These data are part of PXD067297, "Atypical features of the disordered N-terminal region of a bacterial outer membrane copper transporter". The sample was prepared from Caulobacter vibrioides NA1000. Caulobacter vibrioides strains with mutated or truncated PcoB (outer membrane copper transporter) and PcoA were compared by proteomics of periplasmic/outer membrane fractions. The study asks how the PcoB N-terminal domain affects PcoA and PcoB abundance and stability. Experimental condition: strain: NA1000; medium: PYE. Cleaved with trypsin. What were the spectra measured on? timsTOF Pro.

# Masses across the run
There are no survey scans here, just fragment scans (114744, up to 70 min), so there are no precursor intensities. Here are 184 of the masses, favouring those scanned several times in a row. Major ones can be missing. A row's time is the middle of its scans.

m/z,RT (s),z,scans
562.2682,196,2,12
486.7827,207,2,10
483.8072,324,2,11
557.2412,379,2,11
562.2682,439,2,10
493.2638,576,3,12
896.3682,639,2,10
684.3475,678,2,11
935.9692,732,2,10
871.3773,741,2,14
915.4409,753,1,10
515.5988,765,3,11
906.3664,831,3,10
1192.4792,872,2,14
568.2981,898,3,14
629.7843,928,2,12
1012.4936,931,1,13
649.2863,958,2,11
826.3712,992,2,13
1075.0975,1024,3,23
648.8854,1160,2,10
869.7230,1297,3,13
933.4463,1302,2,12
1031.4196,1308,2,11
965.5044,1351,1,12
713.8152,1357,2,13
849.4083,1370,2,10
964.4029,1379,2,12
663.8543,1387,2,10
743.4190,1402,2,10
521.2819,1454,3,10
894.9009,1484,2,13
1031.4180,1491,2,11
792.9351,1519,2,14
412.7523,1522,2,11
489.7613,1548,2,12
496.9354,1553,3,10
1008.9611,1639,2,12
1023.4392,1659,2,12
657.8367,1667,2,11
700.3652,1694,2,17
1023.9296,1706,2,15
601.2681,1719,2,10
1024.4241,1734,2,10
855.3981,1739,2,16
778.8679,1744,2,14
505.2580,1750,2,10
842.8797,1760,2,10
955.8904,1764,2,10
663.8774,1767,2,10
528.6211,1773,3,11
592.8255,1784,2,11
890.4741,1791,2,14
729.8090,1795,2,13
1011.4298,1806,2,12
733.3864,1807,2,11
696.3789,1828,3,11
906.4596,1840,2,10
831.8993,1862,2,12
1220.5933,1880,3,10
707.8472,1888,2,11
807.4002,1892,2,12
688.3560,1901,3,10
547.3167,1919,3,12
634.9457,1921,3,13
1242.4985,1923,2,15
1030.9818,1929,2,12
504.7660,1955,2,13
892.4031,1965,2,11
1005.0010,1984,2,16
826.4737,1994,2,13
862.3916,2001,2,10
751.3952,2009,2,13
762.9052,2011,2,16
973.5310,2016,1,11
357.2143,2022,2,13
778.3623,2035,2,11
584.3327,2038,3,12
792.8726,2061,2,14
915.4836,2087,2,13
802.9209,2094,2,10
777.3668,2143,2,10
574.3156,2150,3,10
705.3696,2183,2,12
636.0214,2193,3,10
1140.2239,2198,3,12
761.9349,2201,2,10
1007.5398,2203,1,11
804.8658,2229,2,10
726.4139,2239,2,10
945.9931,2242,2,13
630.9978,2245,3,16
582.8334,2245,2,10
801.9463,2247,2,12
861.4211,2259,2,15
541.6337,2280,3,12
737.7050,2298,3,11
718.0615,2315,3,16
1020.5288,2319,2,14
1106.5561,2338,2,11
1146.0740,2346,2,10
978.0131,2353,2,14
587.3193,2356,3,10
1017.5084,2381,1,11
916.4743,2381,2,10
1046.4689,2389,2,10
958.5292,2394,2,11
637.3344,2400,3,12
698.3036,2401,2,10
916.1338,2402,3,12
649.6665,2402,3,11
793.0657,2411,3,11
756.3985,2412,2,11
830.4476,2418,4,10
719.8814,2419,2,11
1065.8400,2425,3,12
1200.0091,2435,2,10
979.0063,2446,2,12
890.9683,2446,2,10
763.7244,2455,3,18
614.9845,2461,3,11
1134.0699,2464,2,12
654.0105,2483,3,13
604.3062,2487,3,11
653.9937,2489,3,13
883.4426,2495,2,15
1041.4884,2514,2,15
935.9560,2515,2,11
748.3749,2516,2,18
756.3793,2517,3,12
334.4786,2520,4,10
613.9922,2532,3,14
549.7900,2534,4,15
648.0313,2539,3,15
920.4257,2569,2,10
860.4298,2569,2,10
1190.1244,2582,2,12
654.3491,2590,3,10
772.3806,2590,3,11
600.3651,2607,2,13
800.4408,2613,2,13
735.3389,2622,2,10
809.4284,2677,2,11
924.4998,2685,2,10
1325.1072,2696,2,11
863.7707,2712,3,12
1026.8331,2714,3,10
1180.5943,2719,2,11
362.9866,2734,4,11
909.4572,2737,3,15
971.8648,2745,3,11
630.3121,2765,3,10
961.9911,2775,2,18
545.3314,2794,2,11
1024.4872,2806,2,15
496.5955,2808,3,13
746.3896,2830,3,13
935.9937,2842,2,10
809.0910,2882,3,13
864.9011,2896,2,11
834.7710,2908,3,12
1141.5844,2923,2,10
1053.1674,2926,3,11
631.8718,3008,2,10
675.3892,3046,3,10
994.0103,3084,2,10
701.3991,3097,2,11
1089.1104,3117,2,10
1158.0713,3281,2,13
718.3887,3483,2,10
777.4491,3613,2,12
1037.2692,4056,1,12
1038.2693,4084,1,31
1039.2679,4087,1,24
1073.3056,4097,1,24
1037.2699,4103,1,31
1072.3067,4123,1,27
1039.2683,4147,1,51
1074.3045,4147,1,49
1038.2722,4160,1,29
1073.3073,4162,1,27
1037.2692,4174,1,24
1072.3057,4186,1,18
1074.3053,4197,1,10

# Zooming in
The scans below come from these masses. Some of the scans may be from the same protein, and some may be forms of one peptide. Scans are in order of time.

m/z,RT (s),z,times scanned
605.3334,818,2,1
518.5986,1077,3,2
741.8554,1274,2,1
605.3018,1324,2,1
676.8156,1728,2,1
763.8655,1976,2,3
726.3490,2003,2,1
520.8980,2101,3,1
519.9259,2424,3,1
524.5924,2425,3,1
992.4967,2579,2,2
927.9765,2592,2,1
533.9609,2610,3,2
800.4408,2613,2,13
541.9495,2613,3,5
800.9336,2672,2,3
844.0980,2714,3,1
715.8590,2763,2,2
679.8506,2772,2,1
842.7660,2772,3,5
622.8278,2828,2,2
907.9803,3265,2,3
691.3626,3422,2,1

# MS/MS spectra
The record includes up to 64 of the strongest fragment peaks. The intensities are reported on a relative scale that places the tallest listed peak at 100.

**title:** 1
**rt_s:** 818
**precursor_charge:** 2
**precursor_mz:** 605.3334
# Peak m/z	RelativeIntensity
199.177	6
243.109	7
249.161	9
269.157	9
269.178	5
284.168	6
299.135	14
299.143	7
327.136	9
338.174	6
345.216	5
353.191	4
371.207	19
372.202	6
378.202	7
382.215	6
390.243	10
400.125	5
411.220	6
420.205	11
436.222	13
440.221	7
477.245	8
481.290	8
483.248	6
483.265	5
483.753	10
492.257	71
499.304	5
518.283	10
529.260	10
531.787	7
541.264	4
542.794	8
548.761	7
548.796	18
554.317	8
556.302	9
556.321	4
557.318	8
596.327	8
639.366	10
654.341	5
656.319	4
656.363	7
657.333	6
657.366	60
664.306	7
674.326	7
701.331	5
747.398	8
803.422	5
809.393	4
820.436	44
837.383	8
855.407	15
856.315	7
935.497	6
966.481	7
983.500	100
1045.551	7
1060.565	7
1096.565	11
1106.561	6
Fragment ions: {"y2 +HK": 284.168, "y3 +S": 371.207, "y4 +K": 499.304, "y5 +G": 556.321, "y6 +T": 657.366, "y7 +Y": 820.436, "y8 +Y": 983.500, "y8 2+": 492.257, "y9 +L": 1096.565, "y9 2+": 548.796, "b3 +ILY": 390.243, "b5 +YT": 654.341, "y3-H2O": 353.191, "y4-H2O": 481.290, "y6-H2O": 639.366, "y7-NH3": 803.422, "y8-NH3": 966.481, "y8-H2O 2+": 483.248, "b9-H2O": 1045.551, "a2": 199.177, "prec-H2O 2+": 596.327, "internal-YY-CO": 299.143, "internal-YY": 327.136, "internal-LYY": 440.221}
Likeliest peptide: ILYYTGKSHK
Probability correct: 0.99
Protein: Elongation factor G (fusA, B8H414)

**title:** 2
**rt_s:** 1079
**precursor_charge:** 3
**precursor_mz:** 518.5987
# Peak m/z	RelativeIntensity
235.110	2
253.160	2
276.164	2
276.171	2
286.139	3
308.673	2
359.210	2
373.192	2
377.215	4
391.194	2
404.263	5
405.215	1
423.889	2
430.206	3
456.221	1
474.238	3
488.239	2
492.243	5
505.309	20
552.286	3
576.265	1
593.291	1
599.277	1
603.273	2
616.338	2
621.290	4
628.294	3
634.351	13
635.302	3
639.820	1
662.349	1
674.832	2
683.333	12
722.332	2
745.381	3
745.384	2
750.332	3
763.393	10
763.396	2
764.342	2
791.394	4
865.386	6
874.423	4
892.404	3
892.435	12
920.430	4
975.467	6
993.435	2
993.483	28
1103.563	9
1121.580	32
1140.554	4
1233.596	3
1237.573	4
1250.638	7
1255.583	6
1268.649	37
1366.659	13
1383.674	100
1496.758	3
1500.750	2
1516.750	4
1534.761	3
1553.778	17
Fragment ions: {"y3 +TRK": 404.263, "y4 +T": 505.309, "y4 2+": 253.160, "y5 +E": 634.351, "y6 +E": 763.393, "y7 +E": 892.435, "y8 +T": 993.483, "y9 +K": 1121.580, "y10 +F": 1268.649, "y11 +D": 1383.674, "y12 +I": 1496.758, "b3 +GID": 286.139, "b6 +FKT": 662.349, "b7 +E": 791.394, "b8 +E": 920.430, "y5-H2O": 616.338, "y5-H2O 2+": 308.673, "y6-H2O": 745.384, "y6-H2O 2+": 373.192, "y7-H2O": 874.423, "y8-H2O": 975.467, "y8-H2O 2+": 488.239, "y9-H2O": 1103.563, "y9-H2O 2+": 552.286, "y10-H2O": 1250.638, "y11-NH3": 1366.659, "y11-H2O 2+": 683.333, "a7": 763.396, "prec": 1553.778, "internal-FK": 276.171, "internal-DFK": 391.194, "internal-DFKT": 492.243}
Likeliest peptide: GIDFKTEEETTRK
Probability correct: 0.99
Protein: Elongation factor G (fusA, B8H414)

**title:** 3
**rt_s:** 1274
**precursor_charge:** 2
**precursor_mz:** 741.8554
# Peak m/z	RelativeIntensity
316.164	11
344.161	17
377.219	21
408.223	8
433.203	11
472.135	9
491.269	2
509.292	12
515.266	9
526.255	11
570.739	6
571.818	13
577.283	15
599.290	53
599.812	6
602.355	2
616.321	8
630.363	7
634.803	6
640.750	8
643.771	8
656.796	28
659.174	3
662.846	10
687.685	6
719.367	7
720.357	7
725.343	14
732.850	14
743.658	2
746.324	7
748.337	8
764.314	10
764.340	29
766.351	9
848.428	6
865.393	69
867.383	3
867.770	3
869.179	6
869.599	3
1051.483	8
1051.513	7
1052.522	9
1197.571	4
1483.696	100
Fragment ions: {"y3 +TTR": 377.219, "y6 +EEE": 764.340, "y7 +T": 865.393, "y9 +FK[+57.0215]": 1197.571, "y9 2+": 599.290, "y10 2+ +D": 656.796, "b4": 433.203, "b6 +K[+57.0215]T": 719.367, "b7 +E": 848.428, "y6-H2O": 746.324, "prec-H2O 2+": 732.850}
Likeliest peptide: GIDFK[+57.0215]TEEETTR
Probability correct: 0.75
Protein: Elongation factor G (fusA, B8H414), if the peptide is right

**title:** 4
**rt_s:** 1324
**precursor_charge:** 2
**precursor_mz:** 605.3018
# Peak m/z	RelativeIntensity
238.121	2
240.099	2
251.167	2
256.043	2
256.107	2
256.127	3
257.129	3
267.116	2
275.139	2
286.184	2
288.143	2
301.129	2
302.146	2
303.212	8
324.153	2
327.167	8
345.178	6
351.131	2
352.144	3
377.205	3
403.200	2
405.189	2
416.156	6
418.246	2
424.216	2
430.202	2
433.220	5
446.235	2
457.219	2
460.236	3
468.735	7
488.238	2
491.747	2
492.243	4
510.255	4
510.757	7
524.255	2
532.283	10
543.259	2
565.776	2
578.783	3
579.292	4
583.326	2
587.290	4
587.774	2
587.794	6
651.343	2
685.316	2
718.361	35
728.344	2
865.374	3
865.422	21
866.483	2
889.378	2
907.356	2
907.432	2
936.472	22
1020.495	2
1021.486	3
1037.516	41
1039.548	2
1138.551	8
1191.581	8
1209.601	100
Fragment ions: {"y2 +KR": 303.212, "y3 +D": 418.246, "y4 +N": 532.283, "y5 +W": 718.361, "y6 +F": 865.422, "y6 2+": 433.220, "y7 +A": 936.472, "y7 2+": 468.735, "y8 +T": 1037.516, "y9 +T": 1138.551, "b4": 345.178, "b5 +F": 492.243, "y2-NH3": 286.184, "y6-H2O 2+": 424.216, "y8-NH3": 1020.495, "y8-H2O 2+": 510.255, "y8-NH3 2+": 510.757, "b3-H2O": 256.127, "b4-H2O": 327.167, "b8-H2O": 889.378, "prec": 1209.601, "internal-WN": 301.129, "internal-AFW": 405.189, "internal-WND": 416.156}
Likeliest peptide: ATTAFWNDKR
Probability correct: 0.99
Protein: Elongation factor G (fusA, B8H414)

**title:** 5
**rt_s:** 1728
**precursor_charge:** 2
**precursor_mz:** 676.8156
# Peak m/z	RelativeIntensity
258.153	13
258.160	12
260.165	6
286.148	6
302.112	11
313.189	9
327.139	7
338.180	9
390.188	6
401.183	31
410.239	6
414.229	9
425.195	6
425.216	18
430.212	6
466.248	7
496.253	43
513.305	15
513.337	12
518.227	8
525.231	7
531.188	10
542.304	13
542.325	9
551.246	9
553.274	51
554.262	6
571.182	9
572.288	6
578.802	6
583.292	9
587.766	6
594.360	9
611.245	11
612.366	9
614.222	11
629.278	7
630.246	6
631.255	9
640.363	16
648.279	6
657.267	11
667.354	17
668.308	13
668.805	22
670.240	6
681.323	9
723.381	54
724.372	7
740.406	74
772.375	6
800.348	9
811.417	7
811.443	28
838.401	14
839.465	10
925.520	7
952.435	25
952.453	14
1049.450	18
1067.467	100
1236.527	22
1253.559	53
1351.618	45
Fragment ions: {"y2 +YR": 338.180, "y3 +S": 425.216, "y4 +A": 496.253, "y5 +G": 553.274, "y7 +GL": 723.381, "y8 +D": 838.401, "y9 +N": 952.453, "y10 +D": 1067.467, "y11 +W": 1253.559, "b3 +VWD": 401.183, "b5 +ND": 630.246, "b7 +GL": 800.348, "y10-H2O": 1049.450, "y10-H2O 2+": 525.231, "y11-NH3": 1236.527, "b6-NH3": 670.240, "a2": 258.160, "prec-NH3 2+": 668.308, "internal-WD": 302.112, "internal-WDND": 531.188}
Likeliest peptide: VWDNDGLGASYR
Probability correct: 0.99
Protein: Elongation factor G (fusA, B8H414)

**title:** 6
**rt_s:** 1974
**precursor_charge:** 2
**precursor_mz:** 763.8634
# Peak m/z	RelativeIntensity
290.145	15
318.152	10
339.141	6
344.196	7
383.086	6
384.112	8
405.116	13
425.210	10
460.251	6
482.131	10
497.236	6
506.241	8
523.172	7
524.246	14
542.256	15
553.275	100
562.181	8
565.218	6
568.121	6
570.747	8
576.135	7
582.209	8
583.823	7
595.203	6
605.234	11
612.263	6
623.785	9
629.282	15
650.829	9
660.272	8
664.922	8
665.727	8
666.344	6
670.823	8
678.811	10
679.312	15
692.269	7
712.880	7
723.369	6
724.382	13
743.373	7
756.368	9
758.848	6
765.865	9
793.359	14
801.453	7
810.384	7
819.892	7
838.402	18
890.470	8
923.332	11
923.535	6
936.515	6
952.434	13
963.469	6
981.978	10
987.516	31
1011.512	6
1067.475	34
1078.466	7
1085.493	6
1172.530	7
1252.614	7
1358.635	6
Relative to scan 5, this peptide measures about 174.10 Da heavier. The peaks in common include that scan's y3, y5, y7, y8, y9 and y10.
Fragment ions: {"y3 +SYR": 425.210, "y5 +GA": 553.275, "y6 +L": 666.344, "y7 +G": 723.369, "y8 +D": 838.402, "y9 +N": 952.434, "y10 +D": 1067.475, "y11 2+ +W[+3.9949]": 629.282, "y12 2+ +V": 678.811, "b4": 460.251, "b11-NH3": 1085.493, "b12-NH3": 1172.530, "y12 2+ iso1": 679.312}
Likeliest peptide: AVVW[+3.9949]DNDGLGASYR
Probability correct: 0.90
Protein: Elongation factor G (fusA, B8H414)

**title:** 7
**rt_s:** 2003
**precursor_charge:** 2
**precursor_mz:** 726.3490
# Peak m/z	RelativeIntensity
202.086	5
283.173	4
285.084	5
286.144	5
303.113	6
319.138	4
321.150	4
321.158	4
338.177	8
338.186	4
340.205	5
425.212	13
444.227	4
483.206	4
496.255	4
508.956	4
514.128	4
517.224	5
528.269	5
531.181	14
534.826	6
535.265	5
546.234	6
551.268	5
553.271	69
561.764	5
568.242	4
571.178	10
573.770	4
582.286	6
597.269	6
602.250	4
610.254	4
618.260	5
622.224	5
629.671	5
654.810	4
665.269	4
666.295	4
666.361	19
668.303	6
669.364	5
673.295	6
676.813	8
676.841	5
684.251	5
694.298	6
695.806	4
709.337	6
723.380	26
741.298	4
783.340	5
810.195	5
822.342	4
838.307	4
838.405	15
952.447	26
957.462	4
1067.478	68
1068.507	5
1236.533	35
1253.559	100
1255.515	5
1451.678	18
Against scan 5, the neutral mass is about 99.07 Da heavier. Shared peaks include scan 5's y3, y4, y5, y7, y8, y9, y10 and y11.
Fragment ions: {"y2 +YR": 338.186, "y3 +S": 425.212, "y4 +A": 496.255, "y5 +G": 553.271, "y6 +L": 666.361, "y7 +G": 723.380, "y8 +D": 838.405, "y9 +N": 952.447, "y10 +D": 1067.478, "y11 +W": 1253.559, "y12 2+ +V": 676.813, "y2-NH3": 321.158, "y5-H2O": 535.265, "y11-NH3": 1236.533, "y12-NH3 2+": 668.303, "b5-NH3": 597.269, "internal-WDND": 531.181}
Likeliest peptide: VVWDNDGLGASYR
Probability correct: 0.99
Protein: Elongation factor G (fusA, B8H414)

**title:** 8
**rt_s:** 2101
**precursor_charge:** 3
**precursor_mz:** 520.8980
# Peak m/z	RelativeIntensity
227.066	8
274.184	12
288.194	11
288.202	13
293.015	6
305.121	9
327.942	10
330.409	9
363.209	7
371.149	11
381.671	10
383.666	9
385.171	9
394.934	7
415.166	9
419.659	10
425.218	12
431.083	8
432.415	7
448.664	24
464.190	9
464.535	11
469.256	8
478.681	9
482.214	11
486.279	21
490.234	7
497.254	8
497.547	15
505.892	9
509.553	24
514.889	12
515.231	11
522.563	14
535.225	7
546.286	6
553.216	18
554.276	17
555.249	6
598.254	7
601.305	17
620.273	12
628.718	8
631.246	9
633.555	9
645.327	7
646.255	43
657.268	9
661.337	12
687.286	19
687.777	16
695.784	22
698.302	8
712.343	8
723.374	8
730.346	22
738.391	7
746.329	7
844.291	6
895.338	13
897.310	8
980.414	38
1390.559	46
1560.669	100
Fragment ions: {"y3 +SYR": 425.218, "y7": 723.374, "y10 2+ +D[+37.9559]ND": 553.216, "y11 2+ +W": 646.255, "y12 +V": 1390.559, "y12 2+": 695.784, "b8": 895.338, "y12-NH3 2+": 687.286, "prec-H2O 3+": 514.889, "prec-NH3 3+": 515.231, "prec": 1560.669}
Likeliest peptide: AVVWDNDGLGASYR plus a potassium ion in place of a proton (+37.956 Da), site not determined
Probability correct: 0.40
Protein: Elongation factor G (fusA, B8H414), if the peptide is right

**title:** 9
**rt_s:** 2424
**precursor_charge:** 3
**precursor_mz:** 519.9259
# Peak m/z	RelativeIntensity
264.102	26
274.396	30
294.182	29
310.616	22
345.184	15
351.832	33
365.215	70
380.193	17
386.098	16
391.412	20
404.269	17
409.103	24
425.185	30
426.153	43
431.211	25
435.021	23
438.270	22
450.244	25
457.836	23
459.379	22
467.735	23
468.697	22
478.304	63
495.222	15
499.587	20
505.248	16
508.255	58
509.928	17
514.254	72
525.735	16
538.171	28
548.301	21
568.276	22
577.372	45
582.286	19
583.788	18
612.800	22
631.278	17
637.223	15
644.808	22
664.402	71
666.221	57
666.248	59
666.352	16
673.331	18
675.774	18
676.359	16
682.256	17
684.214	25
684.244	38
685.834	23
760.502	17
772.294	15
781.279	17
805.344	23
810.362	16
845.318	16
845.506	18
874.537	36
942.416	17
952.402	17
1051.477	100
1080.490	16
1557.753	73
Fragment ions: {"y2 +FK": 294.182, "y3 +A": 365.215, "y4 +L": 478.304, "y5 +V": 577.372, "y6 +S": 664.402, "y8 +PL": 874.537, "b4": 426.153, "b6 +EE": 684.244, "b7 +P": 781.279, "b10 +LSV": 1080.490, "b5-NH3": 538.171, "b6-H2O": 666.221, "prec-NH3 3+": 514.254}
Likeliest peptide: KASDEEPLSVLAFK + an aluminium ion in place of three protons (+23.958 Da) (site open)
Probability correct: 0.90
Protein: Elongation factor G (fusA, B8H414)

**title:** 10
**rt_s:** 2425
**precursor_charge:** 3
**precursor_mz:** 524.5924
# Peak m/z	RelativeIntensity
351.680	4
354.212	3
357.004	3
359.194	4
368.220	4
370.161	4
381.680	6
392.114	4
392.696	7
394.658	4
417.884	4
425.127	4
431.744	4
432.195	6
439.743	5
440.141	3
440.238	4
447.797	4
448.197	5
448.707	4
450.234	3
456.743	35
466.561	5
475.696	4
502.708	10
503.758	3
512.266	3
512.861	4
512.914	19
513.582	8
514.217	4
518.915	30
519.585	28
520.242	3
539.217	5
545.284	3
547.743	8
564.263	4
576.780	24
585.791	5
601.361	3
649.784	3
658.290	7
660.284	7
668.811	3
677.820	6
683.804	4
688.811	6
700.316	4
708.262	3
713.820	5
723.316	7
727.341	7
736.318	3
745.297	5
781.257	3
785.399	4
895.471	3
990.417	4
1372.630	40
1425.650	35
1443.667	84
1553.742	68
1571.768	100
Fragment ions: -
Likeliest peptide: none found

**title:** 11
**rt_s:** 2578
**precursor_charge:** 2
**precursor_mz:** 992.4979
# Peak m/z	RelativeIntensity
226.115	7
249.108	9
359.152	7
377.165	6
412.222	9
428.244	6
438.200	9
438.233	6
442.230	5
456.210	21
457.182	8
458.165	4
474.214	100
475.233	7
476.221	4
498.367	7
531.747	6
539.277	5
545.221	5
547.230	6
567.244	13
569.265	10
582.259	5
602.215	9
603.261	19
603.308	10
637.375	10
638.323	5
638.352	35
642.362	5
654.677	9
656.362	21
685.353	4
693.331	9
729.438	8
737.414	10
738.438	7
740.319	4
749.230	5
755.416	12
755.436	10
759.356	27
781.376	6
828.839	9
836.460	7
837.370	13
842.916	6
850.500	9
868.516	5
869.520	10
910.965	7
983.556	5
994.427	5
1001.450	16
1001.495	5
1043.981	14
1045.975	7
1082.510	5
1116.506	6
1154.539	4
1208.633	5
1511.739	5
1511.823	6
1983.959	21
Fragment ions: {"y2 +TE": 249.108, "y3 +Q": 377.165, "y4 +P": 474.214, "y5 +E": 603.261, "y7 +GV": 759.356, "y10 +GNA": 1001.450, "b7": 656.362, "b8 +V": 755.436, "b9 +L": 868.516, "b10 +D": 983.556, "y3-H2O": 359.152, "y4-H2O": 456.210, "y15-NH3": 1511.739, "b5-H2O": 438.233, "b7-H2O": 638.352, "b8-H2O": 737.414, "b9-H2O": 850.500, "b13-NH3": 1208.633}
Likeliest peptide: VLDGAVTVLDGNAGVEPQTE
Probability correct: 0.90
Protein: Elongation factor G (fusA, B8H414)

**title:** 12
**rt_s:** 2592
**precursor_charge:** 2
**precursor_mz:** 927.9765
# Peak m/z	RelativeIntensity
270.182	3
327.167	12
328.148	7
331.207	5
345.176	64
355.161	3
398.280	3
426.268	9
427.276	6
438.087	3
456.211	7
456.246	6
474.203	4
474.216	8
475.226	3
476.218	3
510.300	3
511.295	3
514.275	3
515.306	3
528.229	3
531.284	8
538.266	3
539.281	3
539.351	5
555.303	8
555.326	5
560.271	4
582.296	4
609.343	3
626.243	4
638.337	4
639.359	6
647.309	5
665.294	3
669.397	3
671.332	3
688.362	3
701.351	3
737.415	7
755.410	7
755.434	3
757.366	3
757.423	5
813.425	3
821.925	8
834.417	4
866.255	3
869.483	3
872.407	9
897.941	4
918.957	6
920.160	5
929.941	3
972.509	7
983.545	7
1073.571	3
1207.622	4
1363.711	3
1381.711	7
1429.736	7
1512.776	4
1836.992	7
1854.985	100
Compared with scan 11, the neutral mass is about 129.04 Da lighter. Shared peaks include scan 11's b8 and b10. Shifted by that mass: that scan's y4 to 345.176 (y3 here), y5 to 474.216 (y4 here), y10 to 872.407 (y9 here).
Fragment ions: {"y3 +PQT": 345.176, "y4 +E": 474.216, "y7 +AGV": 701.351, "y9 +GN": 872.407, "b5": 456.246, "b6 +V": 555.303, "b8 +TV": 755.434, "b10 +LD": 983.545, "b15": 1381.711, "y3-H2O": 327.167, "y3-NH3": 328.148, "y4-H2O": 456.211, "b8-H2O": 737.415, "b13-H2O": 1207.622, "b15-H2O": 1363.711, "prec-H2O 2+": 918.957, "internal-EPQ": 355.161}
Likeliest peptide: VLDGAVTVLDGNAGVEPQT
Probability correct: 0.90
Protein: Elongation factor G (fusA, B8H414)

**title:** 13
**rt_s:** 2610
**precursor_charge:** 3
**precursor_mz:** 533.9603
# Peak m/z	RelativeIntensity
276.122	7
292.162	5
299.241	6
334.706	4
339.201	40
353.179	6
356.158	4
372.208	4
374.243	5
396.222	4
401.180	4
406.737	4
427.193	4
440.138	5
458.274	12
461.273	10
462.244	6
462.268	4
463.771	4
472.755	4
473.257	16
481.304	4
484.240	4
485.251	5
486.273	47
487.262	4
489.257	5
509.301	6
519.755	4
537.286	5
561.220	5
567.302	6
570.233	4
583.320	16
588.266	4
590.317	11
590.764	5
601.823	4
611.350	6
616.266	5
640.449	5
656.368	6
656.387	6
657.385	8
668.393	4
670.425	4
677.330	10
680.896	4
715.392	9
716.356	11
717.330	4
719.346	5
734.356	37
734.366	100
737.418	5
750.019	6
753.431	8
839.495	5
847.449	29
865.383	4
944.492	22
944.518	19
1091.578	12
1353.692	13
Fragment ions: {"y3 +NLK": 374.243, "y4 +S": 461.273, "y5 +E": 590.317, "y7 +GS": 734.366, "y8 +I": 847.449, "y9 +P": 944.492, "y9 2+": 472.755, "y10 +F": 1091.578, "y13 2+ +PIQ": 715.392, "b5": 509.301, "b6 +F": 656.368, "b7 +P": 753.431, "y7-H2O": 716.356, "y7-NH3": 717.330, "y10-H2O 2+": 537.286, "internal-PIQ": 339.201, "internal-PIGSE": 484.240, "internal-PIQF": 486.273, "internal-PIQFP": 583.320}
Likeliest peptide: AVPIQFPIGSESNLK
Probability correct: 0.99
Protein: Elongation factor G (fusA, B8H414)

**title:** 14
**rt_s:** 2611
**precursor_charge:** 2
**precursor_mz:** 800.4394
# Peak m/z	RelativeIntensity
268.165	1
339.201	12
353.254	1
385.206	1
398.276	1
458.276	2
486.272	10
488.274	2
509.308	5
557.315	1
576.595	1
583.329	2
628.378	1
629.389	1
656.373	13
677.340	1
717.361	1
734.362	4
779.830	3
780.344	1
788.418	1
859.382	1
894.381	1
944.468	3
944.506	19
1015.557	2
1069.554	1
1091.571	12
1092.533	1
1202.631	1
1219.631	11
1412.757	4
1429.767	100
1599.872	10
Same neutral mass as scan 13, in a different charge state and at about the same time. The peaks in common include that scan's b5, b6, y7, y9 and y10.
Fragment ions: {"y6": 677.340, "y7 +G": 734.362, "y9 +PI": 944.506, "y10 +F": 1091.571, "y11 +Q": 1219.631, "y13 +PI": 1429.767, "b3 +AVP": 268.165, "b5 +IQ": 509.308, "b6 +F": 656.373, "a6": 628.378, "prec": 1599.872, "internal-PIQ": 339.201, "internal-PIQF": 486.272}
Likeliest peptide: AVPIQFPIGSESNLK
Probability correct: 0.99
Protein: Elongation factor G (fusA, B8H414)

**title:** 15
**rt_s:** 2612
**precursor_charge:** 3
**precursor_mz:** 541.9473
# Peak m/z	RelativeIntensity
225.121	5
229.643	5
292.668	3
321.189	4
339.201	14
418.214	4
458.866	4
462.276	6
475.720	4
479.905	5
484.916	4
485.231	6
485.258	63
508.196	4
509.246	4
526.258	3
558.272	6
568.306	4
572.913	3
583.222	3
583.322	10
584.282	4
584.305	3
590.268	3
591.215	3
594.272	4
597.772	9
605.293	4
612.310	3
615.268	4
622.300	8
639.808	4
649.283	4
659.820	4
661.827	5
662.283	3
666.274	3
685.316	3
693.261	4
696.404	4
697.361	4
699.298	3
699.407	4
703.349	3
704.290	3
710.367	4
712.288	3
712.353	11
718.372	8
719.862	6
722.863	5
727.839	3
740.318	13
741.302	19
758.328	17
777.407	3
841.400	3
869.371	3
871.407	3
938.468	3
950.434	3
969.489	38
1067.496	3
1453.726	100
Fragment ions: {"y7": 758.328, "y8 +I": 871.407, "y10 2+ +FP": 558.272, "y11 2+ +Q": 622.300, "y13 +PI": 1453.726, "y7-H2O": 740.318, "y7-NH3": 741.302, "y13-H2O 2+": 718.372, "internal-PIQ": 339.201, "internal-PIGSE[+23.9581]": 508.196, "internal-PIQFP": 583.322, "internal-PIQFPI": 696.404}
Likeliest peptide: AVPIQFPIGSESNLK plus an aluminium ion in place of three protons (+23.958 Da), site not determined
Probability correct: 0.30
Protein: Elongation factor G (fusA, B8H414), if the peptide is right

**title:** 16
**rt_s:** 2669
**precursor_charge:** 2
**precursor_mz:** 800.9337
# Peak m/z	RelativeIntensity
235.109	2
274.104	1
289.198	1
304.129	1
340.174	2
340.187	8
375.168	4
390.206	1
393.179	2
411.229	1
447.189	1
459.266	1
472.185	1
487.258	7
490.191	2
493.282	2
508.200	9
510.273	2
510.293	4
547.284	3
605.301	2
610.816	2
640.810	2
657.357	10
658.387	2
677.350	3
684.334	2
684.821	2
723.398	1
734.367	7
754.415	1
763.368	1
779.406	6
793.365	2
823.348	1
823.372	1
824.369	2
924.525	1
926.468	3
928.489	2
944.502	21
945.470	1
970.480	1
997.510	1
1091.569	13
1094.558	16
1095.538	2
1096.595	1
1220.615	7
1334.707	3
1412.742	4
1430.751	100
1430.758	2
Against scan 14, this peptide measures about 0.99 Da heavier. Recurring here: that scan's y6, y7, y9 and y10. Shifted by that mass: that scan's b5 to 510.293, b6 to 657.357, y11 to 1220.615, y13 to 1430.751.
Fragment ions: {"y6": 677.350, "y7 +G": 734.367, "y9 +PI": 944.502, "y10 +F": 1091.569, "y11 +Q[+0.9840]": 1220.615, "y11 2+": 610.816, "y13 +PI": 1430.751, "b5": 510.293, "b6 +F": 657.357, "b7 +P": 754.415, "b9 +IG": 924.525, "y13-H2O": 1412.742, "internal-GSE": 274.104, "internal-PIQ[+0.9840]": 340.187, "internal-PIQ[+0.9840]F": 487.258}
Likeliest peptide: AVPIQ[+0.9840]FPIGSESNLK
Probability correct: 0.99
Protein: Elongation factor G (fusA, B8H414)

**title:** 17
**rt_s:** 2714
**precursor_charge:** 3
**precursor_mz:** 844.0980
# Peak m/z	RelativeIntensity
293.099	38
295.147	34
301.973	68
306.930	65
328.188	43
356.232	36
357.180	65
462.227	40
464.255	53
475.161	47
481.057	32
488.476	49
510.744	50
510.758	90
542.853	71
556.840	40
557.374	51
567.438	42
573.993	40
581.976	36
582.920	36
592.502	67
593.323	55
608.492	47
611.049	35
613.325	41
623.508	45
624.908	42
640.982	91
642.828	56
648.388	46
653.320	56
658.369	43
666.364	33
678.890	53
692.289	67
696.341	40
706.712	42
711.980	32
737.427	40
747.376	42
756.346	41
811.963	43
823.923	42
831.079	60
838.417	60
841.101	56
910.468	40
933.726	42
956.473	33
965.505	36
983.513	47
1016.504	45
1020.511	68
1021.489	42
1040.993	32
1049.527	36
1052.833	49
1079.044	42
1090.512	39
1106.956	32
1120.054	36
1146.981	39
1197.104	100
Fragment ions: -
Likeliest peptide: not identified

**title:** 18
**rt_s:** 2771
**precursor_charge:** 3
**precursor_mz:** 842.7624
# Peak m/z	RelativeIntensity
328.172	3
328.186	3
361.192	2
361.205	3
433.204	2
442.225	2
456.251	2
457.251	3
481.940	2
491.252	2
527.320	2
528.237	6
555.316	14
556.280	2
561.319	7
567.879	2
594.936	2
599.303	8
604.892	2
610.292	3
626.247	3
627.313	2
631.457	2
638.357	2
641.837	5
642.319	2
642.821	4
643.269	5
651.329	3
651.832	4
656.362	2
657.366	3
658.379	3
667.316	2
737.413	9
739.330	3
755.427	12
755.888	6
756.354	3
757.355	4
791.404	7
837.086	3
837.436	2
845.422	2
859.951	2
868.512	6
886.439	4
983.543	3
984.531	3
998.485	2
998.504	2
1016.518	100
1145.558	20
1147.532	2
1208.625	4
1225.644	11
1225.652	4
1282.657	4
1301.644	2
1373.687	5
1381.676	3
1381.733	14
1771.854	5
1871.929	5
Compared with scan 11, the neutral mass is about 542.28 Da heavier. Shared peaks include scan 11's b7, b8, b9 and b10. Shifted by that mass: scan 11's y2 to 791.404 (y6 here), y4 to 1016.518 (y8 here), y5 to 1145.558 (y9 here), y7 to 1301.644 (y11 here).
Fragment ions: {"y2 +WR": 361.192, "y4 +TV": 561.319, "y6 +TE": 791.404, "y8 +PQ": 1016.518, "y9 +E": 1145.558, "y11 +GV": 1301.644, "y11 2+": 651.329, "y16": 1771.854, "y16 2+": 886.439, "b3 +VLD": 328.186, "b5 +GA": 456.251, "b6 +V": 555.316, "b7 +T": 656.362, "b8 +V": 755.427, "b9 +L": 868.512, "b10 +D": 983.543, "b13 +GNA": 1225.644, "b14 +G": 1282.657, "b15 +V": 1381.733, "y8-H2O": 998.504, "y11-H2O 2+": 642.319, "y11-NH3 2+": 642.821, "b7-H2O": 638.357, "b8-H2O": 737.413, "b13-NH3": 1208.625, "a6": 527.320, "prec-NH3 3+": 837.086, "y11 2+ iso1": 651.832}
Likeliest peptide: VLDGAVTVLDGNAGVEPQTETVWR
Probability correct: 0.99
Protein: Elongation factor G (fusA, B8H414)

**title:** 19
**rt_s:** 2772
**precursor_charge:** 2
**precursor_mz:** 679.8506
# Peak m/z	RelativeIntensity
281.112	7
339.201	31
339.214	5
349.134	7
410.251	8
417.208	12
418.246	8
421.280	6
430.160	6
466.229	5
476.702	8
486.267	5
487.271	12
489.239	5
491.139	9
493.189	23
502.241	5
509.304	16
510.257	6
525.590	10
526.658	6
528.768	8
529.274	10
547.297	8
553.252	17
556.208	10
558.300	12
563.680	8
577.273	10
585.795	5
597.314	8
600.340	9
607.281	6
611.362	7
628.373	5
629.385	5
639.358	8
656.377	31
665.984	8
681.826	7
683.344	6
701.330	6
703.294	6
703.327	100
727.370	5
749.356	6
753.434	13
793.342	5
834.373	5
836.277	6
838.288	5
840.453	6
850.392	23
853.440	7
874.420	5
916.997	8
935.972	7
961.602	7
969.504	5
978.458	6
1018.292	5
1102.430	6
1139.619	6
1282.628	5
Against scan 13, this peptide measures about 241.17 Da lighter. The peaks in common include that scan's b5, b6 and b7. Moved by the same mass: scan 13's y7 to 493.189 (y5 here), y9 to 703.327 (y7 here), y10 to 850.392 (y8 here).
Fragment ions: {"y3 +ESN": 349.134, "y5 +GS": 493.189, "y7 +PI": 703.327, "y8 +F": 850.392, "y9 +Q": 978.458, "b5": 509.304, "b6 +F": 656.377, "b7 +P": 753.434, "b11": 1139.619, "b6-NH3": 639.358, "internal-PIQ": 339.201}
Likeliest peptide: AVPIQFPIGSESN
Probability correct: 0.99
Protein: Elongation factor G (fusA, B8H414)

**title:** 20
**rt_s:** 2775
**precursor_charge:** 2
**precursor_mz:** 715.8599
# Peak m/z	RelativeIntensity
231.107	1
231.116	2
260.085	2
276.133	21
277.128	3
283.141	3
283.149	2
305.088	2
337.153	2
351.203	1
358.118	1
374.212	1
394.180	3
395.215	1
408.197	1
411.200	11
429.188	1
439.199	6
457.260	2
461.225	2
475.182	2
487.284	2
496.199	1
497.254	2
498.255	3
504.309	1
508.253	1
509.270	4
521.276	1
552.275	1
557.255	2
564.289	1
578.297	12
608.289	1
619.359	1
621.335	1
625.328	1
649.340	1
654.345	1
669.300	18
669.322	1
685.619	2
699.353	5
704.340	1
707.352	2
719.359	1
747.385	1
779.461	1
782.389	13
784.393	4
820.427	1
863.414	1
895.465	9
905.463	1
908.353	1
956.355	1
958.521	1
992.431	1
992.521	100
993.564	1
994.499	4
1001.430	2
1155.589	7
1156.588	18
Fragment ions: {"y5": 509.270, "y6 +C[+57.0215]": 669.300, "y7 +L": 782.389, "y8 +I": 895.465, "y9 +P": 992.521, "y10 +Y": 1155.589, "y10 2+": 578.297, "b3 +GAF": 276.133, "b4 +Y": 439.199, "b6 +PI": 649.340, "a4": 411.200, "a6": 621.335, "prec-NH3 2+": 707.352, "internal-FYPI": 521.276}
Likeliest peptide: GAFYPILC[+57.0215]GSAFK
Probability correct: 0.99
Protein: Elongation factor G (fusA, B8H414)

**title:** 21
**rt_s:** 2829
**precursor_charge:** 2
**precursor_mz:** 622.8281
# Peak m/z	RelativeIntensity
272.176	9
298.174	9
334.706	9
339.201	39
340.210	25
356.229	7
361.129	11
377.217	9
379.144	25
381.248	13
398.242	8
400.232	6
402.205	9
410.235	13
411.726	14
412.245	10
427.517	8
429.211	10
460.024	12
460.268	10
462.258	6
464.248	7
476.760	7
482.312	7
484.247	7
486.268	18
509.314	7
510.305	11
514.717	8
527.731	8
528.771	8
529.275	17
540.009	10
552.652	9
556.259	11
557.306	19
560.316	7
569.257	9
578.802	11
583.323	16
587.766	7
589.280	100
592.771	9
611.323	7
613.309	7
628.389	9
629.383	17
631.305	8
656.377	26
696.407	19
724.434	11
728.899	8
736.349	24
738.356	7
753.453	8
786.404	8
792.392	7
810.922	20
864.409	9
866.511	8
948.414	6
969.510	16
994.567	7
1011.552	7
Compared with scan 19, this peptide measures about 114.05 Da lighter. Recurring here: scan 19's b5 and b6. Shifted by that mass: that scan's y5 to 379.144 (y4 here), y7 to 589.280 (y6 here), y8 to 736.349 (y7 here), y9 to 864.409 (y8 here).
Fragment ions: {"y4": 379.144, "y6 +PI": 589.280, "y7 +F": 736.349, "y8 +Q": 864.409, "b4": 381.248, "b5 +Q": 509.314, "b6 +F": 656.377, "b8 +PI": 866.511, "internal-PIQ": 339.201, "internal-PIQF": 486.268, "internal-PIQFP": 583.323, "internal-PIQFPI": 696.407}
Likeliest peptide: AVPIQFPIGSES
Probability correct: 0.65
Protein: Elongation factor G (fusA, B8H414), if the peptide is right

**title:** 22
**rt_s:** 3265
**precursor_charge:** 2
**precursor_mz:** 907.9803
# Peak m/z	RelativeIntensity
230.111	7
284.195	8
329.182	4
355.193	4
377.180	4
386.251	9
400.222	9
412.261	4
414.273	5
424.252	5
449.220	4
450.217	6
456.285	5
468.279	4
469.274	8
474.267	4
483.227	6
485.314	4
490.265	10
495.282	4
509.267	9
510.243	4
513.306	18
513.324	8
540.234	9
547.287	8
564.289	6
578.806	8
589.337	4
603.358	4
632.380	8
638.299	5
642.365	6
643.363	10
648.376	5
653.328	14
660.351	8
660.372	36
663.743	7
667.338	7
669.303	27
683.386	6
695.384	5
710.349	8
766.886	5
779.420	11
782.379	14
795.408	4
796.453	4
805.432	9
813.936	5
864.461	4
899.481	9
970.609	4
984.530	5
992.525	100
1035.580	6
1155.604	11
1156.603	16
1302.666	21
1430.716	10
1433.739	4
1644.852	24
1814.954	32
Against scan 20, this peptide measures about 384.24 Da heavier. The peaks in common include scan 20's y5, y6, y7, y9 and y10. Moved by the same mass: that scan's b3 to 660.372 (b7 here).
Fragment ions: {"y5": 509.267, "y6 +C[+57.0215]": 669.303, "y7 +L": 782.379, "y9 +PI": 992.525, "y10 +Y": 1155.604, "y11 +F": 1302.666, "y13 +GA": 1430.716, "y15 +LT": 1644.852, "b3 +AVL": 284.195, "b6 +TGA": 513.306, "b7 +F": 660.372, "y15-H2O 2+": 813.936, "b5-H2O": 424.252, "b7-H2O": 642.365, "b8-H2O": 805.432, "a7": 632.380, "prec-NH3 2+": 899.481, "prec": 1814.954, "internal-TGAF": 377.180}
Likeliest peptide: AVLTGAFYPILC[+57.0215]GSAFK
Probability correct: 0.99
Protein: Elongation factor G (fusA, B8H414)

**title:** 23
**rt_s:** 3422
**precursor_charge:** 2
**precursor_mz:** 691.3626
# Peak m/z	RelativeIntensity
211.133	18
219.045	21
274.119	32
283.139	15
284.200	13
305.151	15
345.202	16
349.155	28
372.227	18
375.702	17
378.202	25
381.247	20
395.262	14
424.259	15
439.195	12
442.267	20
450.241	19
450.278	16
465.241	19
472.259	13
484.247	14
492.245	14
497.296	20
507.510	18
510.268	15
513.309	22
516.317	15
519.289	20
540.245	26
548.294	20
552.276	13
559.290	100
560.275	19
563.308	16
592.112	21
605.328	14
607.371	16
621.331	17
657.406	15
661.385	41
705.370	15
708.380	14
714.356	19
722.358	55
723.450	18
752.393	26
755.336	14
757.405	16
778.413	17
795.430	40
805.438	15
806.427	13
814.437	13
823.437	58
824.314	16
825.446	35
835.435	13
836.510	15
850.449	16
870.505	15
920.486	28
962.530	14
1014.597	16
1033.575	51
Compared with scan 22, this peptide measures about 433.24 Da lighter. The peaks in common include scan 22's b3 and b6. Moved by the same mass: scan 22's y9 to 559.290 (y5 here), y10 to 722.358 (y6 here).
Fragment ions: {"y3 +LC[+57.0215]G": 349.155, "y5 +PI": 559.290, "y6 +Y": 722.358, "b3 +AVL": 284.200, "b5 +TG": 442.267, "b6 +A": 513.309, "b8 +FY": 823.437, "b9 +P": 920.486, "b10 +I": 1033.575, "b5-H2O": 424.259, "b8-H2O": 805.438}
Likeliest peptide: AVLTGAFYPILC[+57.0215]G
Probability correct: 0.99
Protein: Elongation factor G (fusA, B8H414)

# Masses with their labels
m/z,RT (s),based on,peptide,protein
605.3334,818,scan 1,ILYYTGKSHK,fusA
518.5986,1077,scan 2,GIDFKTEEETTRK,fusA
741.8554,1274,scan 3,GIDFK[+57.0215]TEEETTR (uncertain),"fusA, if the peptide is right"
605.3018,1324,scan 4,ATTAFWNDKR,fusA
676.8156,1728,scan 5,VWDNDGLGASYR,fusA
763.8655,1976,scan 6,AVVW[+3.9949]DNDGLGASYR,fusA
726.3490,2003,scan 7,VVWDNDGLGASYR,fusA
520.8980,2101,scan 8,"AVVWDNDGLGASYR and a potassium ion in place of a proton (+37.956 Da), position not fixed by the fragments (only a guess)","fusA, if the peptide is right"
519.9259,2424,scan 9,"KASDEEPLSVLAFK, carrying an aluminium ion in place of three protons (+23.958 Da) at an undetermined site",fusA
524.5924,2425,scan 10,unassigned,-
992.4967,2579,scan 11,VLDGAVTVLDGNAGVEPQTE,fusA
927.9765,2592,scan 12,VLDGAVTVLDGNAGVEPQT,fusA
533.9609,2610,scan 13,AVPIQFPIGSESNLK,fusA
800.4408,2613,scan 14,AVPIQFPIGSESNLK,fusA
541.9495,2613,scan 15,"AVPIQFPIGSESNLK, carrying an aluminium ion in place of three protons (+23.958 Da) at an undetermined site (only a guess)","fusA, if the peptide is right"
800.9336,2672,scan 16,AVPIQ[+0.9840]FPIGSESNLK,fusA
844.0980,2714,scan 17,unassigned,-
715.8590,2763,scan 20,GAFYPILC[+57.0215]GSAFK,fusA
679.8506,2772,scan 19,AVPIQFPIGSESN,fusA
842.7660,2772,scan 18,VLDGAVTVLDGNAGVEPQTETVWR,fusA
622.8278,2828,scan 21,AVPIQFPIGSES (uncertain),"fusA, if the peptide is right"
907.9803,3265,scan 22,AVLTGAFYPILC[+57.0215]GSAFK,fusA
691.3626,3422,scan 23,AVLTGAFYPILC[+57.0215]G,fusA

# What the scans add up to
- Scans 1, 2, 4, 5, 6, 7, 9, 11, 12, 13, 14, 16, 18, 19, 20, 22 and 23: 15 peptides of Elongation factor G (fusA, B8H414). These scans cover residues 30-39, 67-76, 98-121, 159-173, 183-196, 248-264 and 290-315 of its 692 residues. Scans 3, 8, 15 and 21 may belong here too.